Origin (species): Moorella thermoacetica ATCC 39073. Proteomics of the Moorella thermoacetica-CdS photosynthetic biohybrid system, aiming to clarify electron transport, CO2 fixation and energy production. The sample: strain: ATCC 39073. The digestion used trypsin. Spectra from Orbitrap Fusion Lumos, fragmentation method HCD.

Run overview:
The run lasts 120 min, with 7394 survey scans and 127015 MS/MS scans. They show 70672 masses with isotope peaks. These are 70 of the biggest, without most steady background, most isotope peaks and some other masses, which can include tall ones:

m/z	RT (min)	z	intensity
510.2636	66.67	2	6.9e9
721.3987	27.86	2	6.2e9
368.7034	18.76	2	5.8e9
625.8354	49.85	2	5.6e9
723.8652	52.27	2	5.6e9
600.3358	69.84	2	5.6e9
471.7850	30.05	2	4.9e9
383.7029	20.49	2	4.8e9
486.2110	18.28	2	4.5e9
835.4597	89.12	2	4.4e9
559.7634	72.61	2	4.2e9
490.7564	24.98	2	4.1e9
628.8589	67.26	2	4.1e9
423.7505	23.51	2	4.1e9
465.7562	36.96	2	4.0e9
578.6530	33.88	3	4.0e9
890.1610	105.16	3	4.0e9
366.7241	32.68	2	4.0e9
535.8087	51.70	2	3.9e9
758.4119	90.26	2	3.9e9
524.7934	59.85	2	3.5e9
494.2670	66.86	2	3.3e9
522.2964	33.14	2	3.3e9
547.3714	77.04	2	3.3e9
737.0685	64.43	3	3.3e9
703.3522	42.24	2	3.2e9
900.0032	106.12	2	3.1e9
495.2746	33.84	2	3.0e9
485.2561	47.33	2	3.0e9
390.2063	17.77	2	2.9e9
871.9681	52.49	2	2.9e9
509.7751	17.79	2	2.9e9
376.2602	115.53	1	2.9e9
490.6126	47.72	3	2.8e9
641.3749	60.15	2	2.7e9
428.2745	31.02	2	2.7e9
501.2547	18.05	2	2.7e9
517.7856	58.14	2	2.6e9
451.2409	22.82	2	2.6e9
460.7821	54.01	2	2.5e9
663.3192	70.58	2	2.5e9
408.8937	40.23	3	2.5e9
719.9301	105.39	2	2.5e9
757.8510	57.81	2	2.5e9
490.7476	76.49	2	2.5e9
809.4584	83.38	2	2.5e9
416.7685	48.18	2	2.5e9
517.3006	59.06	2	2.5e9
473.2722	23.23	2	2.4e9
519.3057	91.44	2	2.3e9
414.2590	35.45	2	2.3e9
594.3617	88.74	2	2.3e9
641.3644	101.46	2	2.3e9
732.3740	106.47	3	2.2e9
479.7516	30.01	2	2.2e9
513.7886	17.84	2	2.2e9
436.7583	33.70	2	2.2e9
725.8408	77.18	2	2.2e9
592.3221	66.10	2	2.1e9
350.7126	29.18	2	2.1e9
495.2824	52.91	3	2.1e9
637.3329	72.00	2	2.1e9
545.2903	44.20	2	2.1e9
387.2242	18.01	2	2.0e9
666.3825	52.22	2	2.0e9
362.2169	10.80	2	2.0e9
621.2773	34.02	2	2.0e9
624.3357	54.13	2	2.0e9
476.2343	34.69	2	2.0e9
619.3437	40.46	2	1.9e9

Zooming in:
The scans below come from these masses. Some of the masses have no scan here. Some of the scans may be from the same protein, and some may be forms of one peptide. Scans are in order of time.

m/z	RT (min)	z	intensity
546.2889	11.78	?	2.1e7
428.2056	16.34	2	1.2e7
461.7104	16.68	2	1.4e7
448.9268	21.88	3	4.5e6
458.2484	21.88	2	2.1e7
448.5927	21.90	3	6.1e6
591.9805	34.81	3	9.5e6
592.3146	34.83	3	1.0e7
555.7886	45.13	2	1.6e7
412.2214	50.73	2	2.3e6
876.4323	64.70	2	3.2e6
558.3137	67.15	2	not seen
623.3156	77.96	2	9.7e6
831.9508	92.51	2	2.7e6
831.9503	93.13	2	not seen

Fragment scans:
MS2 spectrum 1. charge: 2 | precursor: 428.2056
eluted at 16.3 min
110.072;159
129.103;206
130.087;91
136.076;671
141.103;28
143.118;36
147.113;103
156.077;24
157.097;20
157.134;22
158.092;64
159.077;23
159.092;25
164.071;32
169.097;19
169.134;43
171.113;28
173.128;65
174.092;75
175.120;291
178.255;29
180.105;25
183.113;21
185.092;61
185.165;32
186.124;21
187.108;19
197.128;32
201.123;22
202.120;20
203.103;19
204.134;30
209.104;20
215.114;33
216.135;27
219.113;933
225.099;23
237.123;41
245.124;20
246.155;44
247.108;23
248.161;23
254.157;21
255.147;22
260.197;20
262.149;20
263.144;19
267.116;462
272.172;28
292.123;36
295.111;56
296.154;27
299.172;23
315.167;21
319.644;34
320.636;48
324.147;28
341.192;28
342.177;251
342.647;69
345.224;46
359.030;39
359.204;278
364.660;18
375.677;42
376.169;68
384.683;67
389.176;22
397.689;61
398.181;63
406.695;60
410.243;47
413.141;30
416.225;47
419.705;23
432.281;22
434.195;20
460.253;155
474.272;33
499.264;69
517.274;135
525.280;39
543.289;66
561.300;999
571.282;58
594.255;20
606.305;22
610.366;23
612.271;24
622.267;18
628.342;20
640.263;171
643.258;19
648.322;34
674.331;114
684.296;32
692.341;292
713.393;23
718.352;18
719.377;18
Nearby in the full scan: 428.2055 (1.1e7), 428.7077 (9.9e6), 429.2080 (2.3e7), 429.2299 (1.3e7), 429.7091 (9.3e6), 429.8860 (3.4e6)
What it could be:
#1 YMTTPSR: 99%
Protein: Stage 0 sporulation protein A homolog (spo0A, P52941)
Ion assignments:
136.076 Y immonium
157.097 int. PS-CO
158.092 y1-NH3
175.120 y1
185.092 int. PS
203.103 int. TT
245.124 y2-NH3
262.149 y2
267.116 a2
295.111 b2
341.192 y3-H2O
342.177 y3-NH3
359.204 y3
460.253 y4
543.289 y5-H2O
561.300 y5
594.255 b5
674.331 y6-H2O
692.341 y6

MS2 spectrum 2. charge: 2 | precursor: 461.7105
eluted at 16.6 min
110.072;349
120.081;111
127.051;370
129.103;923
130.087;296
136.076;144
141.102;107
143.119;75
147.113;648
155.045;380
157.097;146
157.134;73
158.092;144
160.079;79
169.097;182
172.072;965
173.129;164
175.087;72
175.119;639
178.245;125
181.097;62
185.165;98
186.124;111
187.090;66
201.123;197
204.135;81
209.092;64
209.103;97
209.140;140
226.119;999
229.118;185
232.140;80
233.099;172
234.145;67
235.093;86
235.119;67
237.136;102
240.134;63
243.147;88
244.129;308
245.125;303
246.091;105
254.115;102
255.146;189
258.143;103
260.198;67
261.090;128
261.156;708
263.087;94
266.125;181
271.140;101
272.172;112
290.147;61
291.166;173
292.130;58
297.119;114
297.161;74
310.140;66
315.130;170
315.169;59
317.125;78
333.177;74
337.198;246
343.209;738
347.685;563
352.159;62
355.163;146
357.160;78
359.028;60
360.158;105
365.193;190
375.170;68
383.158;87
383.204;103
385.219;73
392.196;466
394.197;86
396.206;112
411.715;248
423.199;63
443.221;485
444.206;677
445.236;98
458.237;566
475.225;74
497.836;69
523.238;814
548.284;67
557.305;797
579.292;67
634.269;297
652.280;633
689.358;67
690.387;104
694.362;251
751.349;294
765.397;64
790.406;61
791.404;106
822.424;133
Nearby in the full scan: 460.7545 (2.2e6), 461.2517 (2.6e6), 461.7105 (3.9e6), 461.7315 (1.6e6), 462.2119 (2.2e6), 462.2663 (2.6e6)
What it could be:
#1 GNVEMMNK: 99%
Protein: Stage 0 sporulation protein A homolog (spo0A, P52941)
Ion assignments:
129.103 y1-H2O
130.087 y1-NH3
147.113 y1
155.045 b2-NH3
172.072 b2
243.147 a3
244.129 y2-NH3
254.115 b3-NH3
261.156 y2
271.140 b3
360.158 int. VEM
375.170 y3-NH3
383.158 b4-NH3
392.196 y3
523.238 y4
634.269 y5-H2O
652.280 y5
751.349 y6

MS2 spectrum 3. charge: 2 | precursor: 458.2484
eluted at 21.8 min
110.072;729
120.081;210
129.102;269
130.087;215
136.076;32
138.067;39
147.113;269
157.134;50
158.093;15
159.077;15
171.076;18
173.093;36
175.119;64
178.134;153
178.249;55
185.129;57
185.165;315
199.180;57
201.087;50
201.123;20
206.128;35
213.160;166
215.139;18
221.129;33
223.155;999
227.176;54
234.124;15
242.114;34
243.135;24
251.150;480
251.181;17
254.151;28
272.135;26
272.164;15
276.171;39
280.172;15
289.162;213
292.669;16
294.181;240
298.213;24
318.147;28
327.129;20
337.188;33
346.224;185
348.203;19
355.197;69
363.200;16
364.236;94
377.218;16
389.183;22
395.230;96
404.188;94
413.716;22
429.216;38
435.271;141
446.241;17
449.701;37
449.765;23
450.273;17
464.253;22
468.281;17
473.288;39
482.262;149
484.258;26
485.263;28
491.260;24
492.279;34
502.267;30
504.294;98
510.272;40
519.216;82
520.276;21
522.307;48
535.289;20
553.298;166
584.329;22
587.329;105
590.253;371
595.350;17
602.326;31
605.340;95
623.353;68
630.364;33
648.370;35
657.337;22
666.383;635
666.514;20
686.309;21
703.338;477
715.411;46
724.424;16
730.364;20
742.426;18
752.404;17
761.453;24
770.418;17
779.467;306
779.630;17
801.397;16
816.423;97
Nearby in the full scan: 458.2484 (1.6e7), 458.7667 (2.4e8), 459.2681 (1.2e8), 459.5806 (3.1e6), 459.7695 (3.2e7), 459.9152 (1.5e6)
What it could be:
#1 VLIADDNR: 99%
Protein: Stage 0 sporulation protein A homolog (spo0A, P52941)
Ion assignments:
158.093 y1-NH3
175.119 y1
185.165 a2
213.160 b2
272.135 y2-NH3
289.162 y2
298.213 int. LIA
404.188 y3
519.216 y4
590.253 y5
686.309 y6-NH3
703.338 y6
816.423 y7
Probably co-isolated: HILASTFK [z=2] - y1 147.113, b2 251.150, y2 294.181, b3 364.236, y3 395.230, b4 435.271, y4 482.262, b5 522.307, y5 553.298, b6 623.353, y6 666.383, b7 770.418, y7 779.467

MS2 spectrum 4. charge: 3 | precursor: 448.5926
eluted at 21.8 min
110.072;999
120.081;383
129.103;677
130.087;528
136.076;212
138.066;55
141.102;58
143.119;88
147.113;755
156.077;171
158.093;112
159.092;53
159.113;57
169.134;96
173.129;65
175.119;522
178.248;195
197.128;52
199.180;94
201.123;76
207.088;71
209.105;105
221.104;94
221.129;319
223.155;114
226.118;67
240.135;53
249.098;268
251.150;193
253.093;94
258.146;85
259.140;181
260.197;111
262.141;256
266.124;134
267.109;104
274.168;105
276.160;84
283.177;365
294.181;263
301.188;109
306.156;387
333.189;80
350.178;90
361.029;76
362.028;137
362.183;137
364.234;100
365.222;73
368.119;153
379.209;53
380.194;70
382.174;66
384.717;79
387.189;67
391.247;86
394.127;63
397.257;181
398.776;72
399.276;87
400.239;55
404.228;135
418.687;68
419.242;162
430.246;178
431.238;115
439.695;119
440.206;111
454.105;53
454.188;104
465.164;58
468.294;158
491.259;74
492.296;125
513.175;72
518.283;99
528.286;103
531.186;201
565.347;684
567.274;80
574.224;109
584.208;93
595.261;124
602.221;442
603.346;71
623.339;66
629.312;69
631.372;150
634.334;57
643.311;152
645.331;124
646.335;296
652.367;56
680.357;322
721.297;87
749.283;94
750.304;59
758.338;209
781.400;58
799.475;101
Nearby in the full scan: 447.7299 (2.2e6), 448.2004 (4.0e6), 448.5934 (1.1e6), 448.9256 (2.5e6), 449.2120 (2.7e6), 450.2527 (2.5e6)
What it could be:
#1 IIHQMGVPAHIK: 99%
Protein: Stage 0 sporulation protein A homolog (spo0A, P52941)
Ion assignments:
110.072 H immonium
129.103 y1-H2O
130.087 y1-NH3
147.113 y1
199.180 a2
260.197 y2
283.177 y5^2
306.156 int. PAH
364.234 b3
379.209 int. IHQ
397.257 y3
419.242 int. PAHI
454.188 int. HQMG
468.294 y4
492.296 b4
565.347 y5
623.339 b5
680.357 b6

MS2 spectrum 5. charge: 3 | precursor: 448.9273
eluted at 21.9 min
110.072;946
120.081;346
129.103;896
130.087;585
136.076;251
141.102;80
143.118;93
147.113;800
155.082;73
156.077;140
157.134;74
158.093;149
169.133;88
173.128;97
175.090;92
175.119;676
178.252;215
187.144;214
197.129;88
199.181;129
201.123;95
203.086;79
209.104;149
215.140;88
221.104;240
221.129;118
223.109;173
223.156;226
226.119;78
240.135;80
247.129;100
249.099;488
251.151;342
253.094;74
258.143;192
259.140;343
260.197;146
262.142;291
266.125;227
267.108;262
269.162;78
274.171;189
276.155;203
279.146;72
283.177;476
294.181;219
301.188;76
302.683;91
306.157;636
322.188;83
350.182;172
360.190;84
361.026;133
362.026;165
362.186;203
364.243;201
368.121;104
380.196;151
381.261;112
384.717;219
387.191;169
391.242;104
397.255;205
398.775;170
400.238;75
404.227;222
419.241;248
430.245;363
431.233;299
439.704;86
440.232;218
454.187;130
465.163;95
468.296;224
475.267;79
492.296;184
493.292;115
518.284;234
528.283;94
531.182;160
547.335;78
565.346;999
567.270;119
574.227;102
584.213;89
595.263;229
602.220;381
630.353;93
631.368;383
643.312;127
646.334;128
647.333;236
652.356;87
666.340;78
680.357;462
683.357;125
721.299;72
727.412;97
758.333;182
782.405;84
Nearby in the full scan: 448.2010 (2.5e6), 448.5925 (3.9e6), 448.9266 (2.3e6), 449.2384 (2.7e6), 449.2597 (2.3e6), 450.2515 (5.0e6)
What it could be:
#1 IIHQMGVPAHIK isolated at M+1: 99%
Protein: Stage 0 sporulation protein A homolog (spo0A, P52941)
Ion assignments:
110.072 H immonium
129.103 y1-H2O
130.087 y1-NH3
147.113 y1
199.181 a2
260.197 y2
283.177 y5^2
306.157 int. PAH
322.188 int. AHI
397.255 y3
419.241 int. PAHI
454.187 int. HQMG
468.296 y4
475.267 b4-NH3
492.296 b4
565.346 y5
680.357 b6

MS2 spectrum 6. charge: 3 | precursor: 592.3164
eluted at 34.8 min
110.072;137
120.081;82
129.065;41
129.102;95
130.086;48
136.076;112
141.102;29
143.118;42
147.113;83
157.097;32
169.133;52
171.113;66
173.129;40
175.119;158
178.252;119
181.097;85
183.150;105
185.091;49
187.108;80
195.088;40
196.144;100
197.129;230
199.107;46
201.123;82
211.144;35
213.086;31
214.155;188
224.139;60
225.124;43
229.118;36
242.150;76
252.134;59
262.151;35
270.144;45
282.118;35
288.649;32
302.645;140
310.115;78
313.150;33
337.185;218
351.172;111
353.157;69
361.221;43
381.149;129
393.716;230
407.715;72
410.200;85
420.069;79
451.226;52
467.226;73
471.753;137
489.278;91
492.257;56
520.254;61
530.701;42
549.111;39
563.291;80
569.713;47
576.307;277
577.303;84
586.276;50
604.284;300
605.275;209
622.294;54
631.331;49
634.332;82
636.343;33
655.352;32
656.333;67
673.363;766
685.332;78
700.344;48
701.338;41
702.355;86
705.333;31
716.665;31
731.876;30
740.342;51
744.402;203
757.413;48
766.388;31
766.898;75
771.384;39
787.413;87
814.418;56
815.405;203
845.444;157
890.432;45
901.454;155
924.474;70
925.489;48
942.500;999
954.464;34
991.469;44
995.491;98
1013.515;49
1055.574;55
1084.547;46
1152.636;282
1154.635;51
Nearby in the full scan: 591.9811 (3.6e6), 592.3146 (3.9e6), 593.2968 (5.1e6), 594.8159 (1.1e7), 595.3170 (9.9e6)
What it could be:
#1 QLAN[+0.9840]GHPLPTAPSQVSR isolated at M+1: 90%
Protein: Stage 0 sporulation protein A homolog (spo0A, P52941)
Ion assignments:
110.072 H immonium
157.097 int. PS-CO
171.113 int. PT-CO
175.119 y1
181.097 int. PT-H2O
183.150 int. PL-CO
185.091 int. PS
187.108 int. VS
195.088 int. GH
199.107 int. PT
211.144 int. PL
214.155 a2
224.139 b2-H2O
225.124 b2-NH3
242.150 b2
252.134 int. PTA-H2O
262.151 y2
270.144 int. PTA
302.645 b6-H2O^2
310.115 int. N[+0.9840]GH
313.150 int. PSQ
337.185 y6^2
351.172 b7-H2O^2
361.221 y3
381.149 int. AN[+0.9840]GH
407.715 b8-H2O^2
410.200 b4-H2O
467.226 b5-H2O
471.753 y9^2
489.278 y4
576.307 y5
604.284 b6-H2O
622.294 b6
634.332 b13-H2O^2
636.343 y12-H2O^2
655.352 y6-H2O
656.333 y6-NH3
673.363 y6
701.338 b7-H2O
744.402 y7
766.898 y15^2
814.418 b8-H2O
815.405 b8-NH3
845.444 y8
942.500 y9
1013.515 b10-NH3
1055.574 y10
1084.547 b11-NH3
1152.636 y11

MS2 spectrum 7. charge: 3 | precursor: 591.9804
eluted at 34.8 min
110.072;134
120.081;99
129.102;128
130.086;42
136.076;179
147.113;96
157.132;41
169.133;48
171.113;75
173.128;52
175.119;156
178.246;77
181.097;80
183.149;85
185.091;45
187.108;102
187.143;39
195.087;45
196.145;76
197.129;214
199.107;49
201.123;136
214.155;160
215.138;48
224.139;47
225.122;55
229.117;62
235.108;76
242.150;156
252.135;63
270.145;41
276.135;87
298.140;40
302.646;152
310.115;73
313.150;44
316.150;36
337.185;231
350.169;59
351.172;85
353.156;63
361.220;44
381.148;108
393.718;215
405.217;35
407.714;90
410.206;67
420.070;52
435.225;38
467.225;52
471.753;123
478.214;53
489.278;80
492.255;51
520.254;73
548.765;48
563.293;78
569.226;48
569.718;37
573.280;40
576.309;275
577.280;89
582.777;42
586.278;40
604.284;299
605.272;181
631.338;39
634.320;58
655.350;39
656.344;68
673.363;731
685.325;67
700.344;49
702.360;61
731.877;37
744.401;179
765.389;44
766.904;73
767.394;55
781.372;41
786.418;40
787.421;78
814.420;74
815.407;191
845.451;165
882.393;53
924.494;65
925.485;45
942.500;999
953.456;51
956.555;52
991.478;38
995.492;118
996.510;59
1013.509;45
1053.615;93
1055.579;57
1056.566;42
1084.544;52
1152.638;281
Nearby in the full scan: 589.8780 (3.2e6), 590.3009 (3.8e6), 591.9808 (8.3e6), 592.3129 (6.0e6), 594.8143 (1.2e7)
What it could be:
#1 QLAN[+0.9840]GHPLPTAPSQVSR: 90%
Protein: Stage 0 sporulation protein A homolog (spo0A, P52941)
Ion assignments:
110.072 H immonium
171.113 int. PT-CO
175.119 y1
181.097 int. PT-H2O
185.091 int. PS
187.108 int. VS
195.087 int. GH
199.107 int. PT
214.155 a2
224.139 b2-H2O
225.122 b2-NH3
242.150 b2
252.135 int. PTA-H2O
270.145 int. PTA
302.646 b6-H2O^2
310.115 int. N[+0.9840]GH
313.150 int. PSQ
337.185 y6^2
351.172 b7-H2O^2
361.220 y3
407.714 b8-H2O^2
410.206 b4-H2O
467.225 b5-H2O
471.753 y9^2
489.278 y4
576.309 y5
604.284 b6-H2O
605.272 b6-NH3
634.320 b13-H2O^2
655.350 y6-H2O
673.363 y6
744.401 y7
814.420 b8-H2O
815.407 b8-NH3
845.451 y8
924.494 y9-H2O
942.500 y9
1013.509 b10-NH3
1055.579 y10
1084.544 b11-NH3
1152.638 y11

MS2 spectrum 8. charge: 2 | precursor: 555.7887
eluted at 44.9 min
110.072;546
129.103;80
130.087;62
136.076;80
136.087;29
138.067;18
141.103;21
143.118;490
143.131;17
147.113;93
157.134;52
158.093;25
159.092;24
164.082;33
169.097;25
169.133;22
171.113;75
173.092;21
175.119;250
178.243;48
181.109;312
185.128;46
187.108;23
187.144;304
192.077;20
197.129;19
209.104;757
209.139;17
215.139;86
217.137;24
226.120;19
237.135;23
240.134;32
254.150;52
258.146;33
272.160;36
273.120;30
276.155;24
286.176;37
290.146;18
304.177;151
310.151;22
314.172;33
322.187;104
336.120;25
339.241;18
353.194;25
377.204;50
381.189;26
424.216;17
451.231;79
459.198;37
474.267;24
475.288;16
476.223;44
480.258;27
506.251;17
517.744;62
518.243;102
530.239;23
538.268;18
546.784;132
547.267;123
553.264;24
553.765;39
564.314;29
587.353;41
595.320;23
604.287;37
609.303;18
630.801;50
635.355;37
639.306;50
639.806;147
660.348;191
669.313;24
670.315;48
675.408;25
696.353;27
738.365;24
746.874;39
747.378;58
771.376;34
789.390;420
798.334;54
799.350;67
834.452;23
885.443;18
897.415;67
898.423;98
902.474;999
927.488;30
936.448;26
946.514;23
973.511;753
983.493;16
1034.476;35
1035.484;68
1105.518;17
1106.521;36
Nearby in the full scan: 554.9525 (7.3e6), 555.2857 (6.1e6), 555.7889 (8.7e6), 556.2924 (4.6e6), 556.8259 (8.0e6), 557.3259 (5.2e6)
What it could be:
#1 HAIELAWDR: 99%
Protein: Stage 0 sporulation protein A homolog (spo0A, P52941)
Ion assignments:
110.072 H immonium
157.134 int. AI-CO
158.093 y1-NH3
159.092 W immonium
175.119 y1
181.109 a2
185.128 int. AI
209.104 b2
226.120 b4^2
273.120 y2-NH3
290.146 y2
304.177 b3-H2O
314.172 int. AIE
322.187 b3
451.231 b4
459.198 y3-NH3
476.223 y3
530.239 y4-NH3
546.784 precursor-H2O^2
547.267 y4
564.314 b5
635.355 b6
660.348 y5
771.376 y6-H2O
789.390 y6
885.443 y7-NH3
902.474 y7
973.511 y8
Probably co-isolated: GITIATAHVEYETEK [z=3] - y1 147.113, b2 171.113, b3 272.160, y2 276.155, y3 377.204, y5 669.313, y7 897.415, y8 1034.476, y9 1105.518

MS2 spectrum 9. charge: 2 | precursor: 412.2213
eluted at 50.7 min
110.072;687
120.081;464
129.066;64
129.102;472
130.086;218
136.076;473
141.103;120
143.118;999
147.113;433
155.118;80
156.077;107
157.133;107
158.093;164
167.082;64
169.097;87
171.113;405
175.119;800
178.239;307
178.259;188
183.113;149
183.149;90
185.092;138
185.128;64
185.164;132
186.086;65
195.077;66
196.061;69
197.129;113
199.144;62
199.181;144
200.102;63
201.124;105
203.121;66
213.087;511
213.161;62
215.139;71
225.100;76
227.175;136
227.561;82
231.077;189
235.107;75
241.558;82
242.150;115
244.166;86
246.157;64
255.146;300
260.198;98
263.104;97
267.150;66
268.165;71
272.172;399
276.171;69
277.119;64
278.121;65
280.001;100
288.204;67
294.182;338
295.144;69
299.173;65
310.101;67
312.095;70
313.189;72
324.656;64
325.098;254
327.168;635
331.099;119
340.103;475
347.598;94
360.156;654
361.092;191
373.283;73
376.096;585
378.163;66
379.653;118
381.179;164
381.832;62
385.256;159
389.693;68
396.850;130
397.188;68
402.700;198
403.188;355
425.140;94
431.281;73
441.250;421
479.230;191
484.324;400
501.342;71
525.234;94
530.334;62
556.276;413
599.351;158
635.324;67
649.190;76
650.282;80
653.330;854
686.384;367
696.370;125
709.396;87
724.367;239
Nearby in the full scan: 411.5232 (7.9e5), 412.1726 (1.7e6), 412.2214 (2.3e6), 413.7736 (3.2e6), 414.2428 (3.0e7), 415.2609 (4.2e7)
What it could be: none found

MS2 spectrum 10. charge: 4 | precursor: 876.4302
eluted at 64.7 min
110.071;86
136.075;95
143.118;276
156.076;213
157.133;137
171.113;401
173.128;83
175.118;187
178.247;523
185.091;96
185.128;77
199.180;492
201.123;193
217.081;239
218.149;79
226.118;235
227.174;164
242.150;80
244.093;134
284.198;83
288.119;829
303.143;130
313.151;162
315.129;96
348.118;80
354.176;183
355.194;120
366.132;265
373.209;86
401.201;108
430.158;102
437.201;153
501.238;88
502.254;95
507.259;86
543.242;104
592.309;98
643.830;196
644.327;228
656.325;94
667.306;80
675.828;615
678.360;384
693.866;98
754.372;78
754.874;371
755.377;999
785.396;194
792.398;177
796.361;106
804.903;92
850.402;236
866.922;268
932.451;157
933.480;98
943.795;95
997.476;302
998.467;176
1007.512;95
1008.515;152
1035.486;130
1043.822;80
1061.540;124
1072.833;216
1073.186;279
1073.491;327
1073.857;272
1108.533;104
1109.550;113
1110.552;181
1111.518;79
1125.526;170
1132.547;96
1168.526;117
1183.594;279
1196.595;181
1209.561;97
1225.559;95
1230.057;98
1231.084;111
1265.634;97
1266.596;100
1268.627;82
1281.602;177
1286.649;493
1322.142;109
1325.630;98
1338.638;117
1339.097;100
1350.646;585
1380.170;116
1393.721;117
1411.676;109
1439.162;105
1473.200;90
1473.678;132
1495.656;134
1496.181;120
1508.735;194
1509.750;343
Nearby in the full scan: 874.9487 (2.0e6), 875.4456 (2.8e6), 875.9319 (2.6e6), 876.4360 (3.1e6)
What it could be: unknown

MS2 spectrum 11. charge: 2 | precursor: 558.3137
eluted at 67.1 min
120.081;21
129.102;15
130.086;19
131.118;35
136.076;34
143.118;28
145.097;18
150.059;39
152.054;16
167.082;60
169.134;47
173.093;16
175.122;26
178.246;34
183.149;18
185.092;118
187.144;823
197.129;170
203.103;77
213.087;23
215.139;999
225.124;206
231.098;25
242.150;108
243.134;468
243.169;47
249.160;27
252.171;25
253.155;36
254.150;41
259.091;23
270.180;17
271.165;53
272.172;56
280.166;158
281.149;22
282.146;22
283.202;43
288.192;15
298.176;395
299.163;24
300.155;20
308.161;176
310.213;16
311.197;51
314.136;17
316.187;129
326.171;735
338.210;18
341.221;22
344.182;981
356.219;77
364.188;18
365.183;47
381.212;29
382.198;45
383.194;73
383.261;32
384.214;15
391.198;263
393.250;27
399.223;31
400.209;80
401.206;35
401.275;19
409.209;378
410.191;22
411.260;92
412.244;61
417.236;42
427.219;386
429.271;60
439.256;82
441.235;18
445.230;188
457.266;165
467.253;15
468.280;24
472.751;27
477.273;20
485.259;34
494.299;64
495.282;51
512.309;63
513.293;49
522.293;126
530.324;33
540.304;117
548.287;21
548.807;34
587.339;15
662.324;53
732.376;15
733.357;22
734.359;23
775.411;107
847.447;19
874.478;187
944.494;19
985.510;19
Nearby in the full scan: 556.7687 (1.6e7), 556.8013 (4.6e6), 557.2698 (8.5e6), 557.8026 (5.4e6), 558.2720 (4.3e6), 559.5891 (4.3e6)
What it could be:
#1 LQVLNFEPR: 65%
Protein: Stage 0 sporulation protein A homolog (spo0A, P52941), if the peptide is right
Ion assignments:
120.081 F immonium
175.122 y1
225.124 b2-NH3
242.150 b2
272.172 y2
341.221 b3
548.287 y4
662.324 y5
775.411 y6
874.478 y7
985.510 y8-NH3

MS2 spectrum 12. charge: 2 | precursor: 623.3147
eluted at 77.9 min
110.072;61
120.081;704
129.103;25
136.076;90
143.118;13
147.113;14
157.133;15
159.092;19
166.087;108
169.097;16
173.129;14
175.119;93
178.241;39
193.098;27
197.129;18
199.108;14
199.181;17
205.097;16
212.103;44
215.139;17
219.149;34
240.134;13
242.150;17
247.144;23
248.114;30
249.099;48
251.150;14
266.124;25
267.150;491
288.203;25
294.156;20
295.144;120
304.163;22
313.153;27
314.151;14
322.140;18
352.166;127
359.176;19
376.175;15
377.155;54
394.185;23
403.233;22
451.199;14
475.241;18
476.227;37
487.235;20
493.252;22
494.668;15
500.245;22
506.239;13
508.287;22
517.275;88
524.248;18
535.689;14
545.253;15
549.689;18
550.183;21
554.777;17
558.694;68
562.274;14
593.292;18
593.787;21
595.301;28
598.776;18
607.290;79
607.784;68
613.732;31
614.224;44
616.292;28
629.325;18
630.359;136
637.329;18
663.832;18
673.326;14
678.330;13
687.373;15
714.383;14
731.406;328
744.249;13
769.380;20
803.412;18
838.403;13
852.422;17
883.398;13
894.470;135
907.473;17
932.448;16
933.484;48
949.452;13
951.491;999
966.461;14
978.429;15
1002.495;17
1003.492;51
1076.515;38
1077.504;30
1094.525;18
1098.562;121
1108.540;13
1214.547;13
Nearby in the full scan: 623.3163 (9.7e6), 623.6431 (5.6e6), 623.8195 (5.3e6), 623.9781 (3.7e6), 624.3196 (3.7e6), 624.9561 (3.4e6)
What it could be:
#1 FFGYTINVER: 99%
Protein: Stage 0 sporulation protein A homolog (spo0A, P52941)
Ion assignments:
120.081 F immonium
136.076 Y immonium
175.119 y1
197.129 int. TI-H2O
205.097 int. FG
215.139 int. TI
267.150 a2
295.144 b2
304.163 y2
322.140 int. GYT
352.166 b3
403.233 y3
500.245 y4-NH3
517.275 y4
630.359 y5
714.383 y6-NH3
731.406 y6
894.470 y7
933.484 y8-H2O
951.491 y8
1098.562 y9

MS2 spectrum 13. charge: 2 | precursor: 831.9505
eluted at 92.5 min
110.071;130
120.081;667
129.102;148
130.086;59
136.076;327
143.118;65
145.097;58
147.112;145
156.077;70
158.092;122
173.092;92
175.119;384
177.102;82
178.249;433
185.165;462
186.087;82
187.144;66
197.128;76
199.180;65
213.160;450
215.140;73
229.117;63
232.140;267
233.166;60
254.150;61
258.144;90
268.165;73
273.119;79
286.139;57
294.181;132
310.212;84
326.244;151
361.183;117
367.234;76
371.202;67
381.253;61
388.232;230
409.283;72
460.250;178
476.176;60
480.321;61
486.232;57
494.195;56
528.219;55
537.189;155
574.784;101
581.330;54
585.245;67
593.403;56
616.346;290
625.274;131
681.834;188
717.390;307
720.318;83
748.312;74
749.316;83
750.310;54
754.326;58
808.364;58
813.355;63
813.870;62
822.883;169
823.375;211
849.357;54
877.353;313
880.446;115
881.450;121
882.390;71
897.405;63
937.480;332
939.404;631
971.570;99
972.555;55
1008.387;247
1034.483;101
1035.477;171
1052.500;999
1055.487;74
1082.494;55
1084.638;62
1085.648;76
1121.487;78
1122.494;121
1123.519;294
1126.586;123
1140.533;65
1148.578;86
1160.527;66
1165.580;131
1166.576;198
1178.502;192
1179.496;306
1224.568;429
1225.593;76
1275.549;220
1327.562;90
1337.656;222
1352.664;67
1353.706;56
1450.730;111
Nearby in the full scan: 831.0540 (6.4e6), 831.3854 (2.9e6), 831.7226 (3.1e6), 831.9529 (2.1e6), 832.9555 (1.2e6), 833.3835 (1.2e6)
What it could be:
#1 IVILTALGQESMTMR: 99%
Protein: Stage 0 sporulation protein A homolog (spo0A, P52941)
Ion assignments:
158.092 y1-NH3
175.119 y1
185.165 a2
213.160 b2
326.244 b3
593.403 b6-H2O
625.274 y5
754.326 y6
882.390 y7
939.404 y8
1034.483 y9-H2O
1035.477 y9-NH3
1052.500 y9
1123.519 y10
1224.568 y11
1337.656 y12
1450.730 y13
Probably co-isolated: TAMSHGYEMIGFLDGYTGVVEGR [z=3] - b2 173.092, y2 232.140, y3 361.183, y4 460.250, b6 585.245, y6 616.346, y7 717.390, b7 748.312, b8 877.353, y9 937.480, b9 1008.387, y11 1165.580, b11 1178.502

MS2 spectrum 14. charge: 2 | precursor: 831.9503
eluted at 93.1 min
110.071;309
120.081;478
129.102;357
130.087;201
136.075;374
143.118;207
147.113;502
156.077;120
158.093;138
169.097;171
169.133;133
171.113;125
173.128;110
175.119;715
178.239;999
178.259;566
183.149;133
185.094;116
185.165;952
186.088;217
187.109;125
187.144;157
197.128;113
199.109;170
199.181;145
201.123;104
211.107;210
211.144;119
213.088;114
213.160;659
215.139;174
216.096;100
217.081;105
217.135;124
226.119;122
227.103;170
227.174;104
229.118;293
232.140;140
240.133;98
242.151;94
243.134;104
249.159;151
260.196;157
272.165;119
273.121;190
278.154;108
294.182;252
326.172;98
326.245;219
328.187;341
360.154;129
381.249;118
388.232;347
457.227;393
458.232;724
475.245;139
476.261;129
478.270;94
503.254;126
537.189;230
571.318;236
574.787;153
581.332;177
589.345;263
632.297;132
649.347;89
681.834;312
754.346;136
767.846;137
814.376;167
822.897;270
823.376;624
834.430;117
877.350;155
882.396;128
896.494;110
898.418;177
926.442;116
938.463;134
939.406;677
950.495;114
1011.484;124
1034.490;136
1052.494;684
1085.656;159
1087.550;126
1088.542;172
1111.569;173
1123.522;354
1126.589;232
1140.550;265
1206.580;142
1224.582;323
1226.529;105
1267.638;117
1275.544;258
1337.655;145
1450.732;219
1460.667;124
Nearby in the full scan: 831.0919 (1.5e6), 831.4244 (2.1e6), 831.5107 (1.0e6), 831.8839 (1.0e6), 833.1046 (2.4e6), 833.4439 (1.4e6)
The same precursor as scan 13. The peaks in common include scan 13's y1, y7, y8, y9, y10, y11, y12 and y13.
What it could be:
#1 IVILTALGQESMTMR: 99%
Protein: Stage 0 sporulation protein A homolog (spo0A, P52941)
Ion assignments:
158.093 y1-NH3
175.119 y1
185.165 a2
213.160 b2
242.151 int. ALG
326.245 b3
882.396 y7
939.406 y8
1034.490 y9-H2O
1052.494 y9
1123.522 y10
1206.580 y11-H2O
1224.582 y11
1337.655 y12
1450.732 y13

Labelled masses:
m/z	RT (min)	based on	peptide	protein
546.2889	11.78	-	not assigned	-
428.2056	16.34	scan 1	YMTTPSR	spo0A
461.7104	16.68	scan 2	GNVEMMNK	spo0A
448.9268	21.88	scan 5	IIHQMGVPAHIK isolated at M+1	spo0A
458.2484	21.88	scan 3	VLIADDNR	spo0A
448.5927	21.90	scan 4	IIHQMGVPAHIK	spo0A
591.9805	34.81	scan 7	QLAN[+0.9840]GHPLPTAPSQVSR	spo0A
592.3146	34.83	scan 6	QLAN[+0.9840]GHPLPTAPSQVSR isolated at M+1	spo0A
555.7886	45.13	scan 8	HAIELAWDR	spo0A
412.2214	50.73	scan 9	not assigned	-
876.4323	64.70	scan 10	not assigned	-
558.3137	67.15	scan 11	LQVLNFEPR (uncertain)	spo0A, if the peptide is right
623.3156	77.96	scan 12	FFGYTINVER	spo0A
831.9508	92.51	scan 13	IVILTALGQESMTMR	spo0A
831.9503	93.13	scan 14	IVILTALGQESMTMR	spo0A

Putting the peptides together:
- Scans 1, 2, 3, 4, 5, 6, 7, 8, 12, 13 and 14: 8 peptides of Stage 0 sporulation protein A homolog (spo0A, P52941). These scans cover residues 6-13, 82-96, 121-137, 149-160, 194-200 and 207-233 of its 256 residues. Scan 11 may belong here too.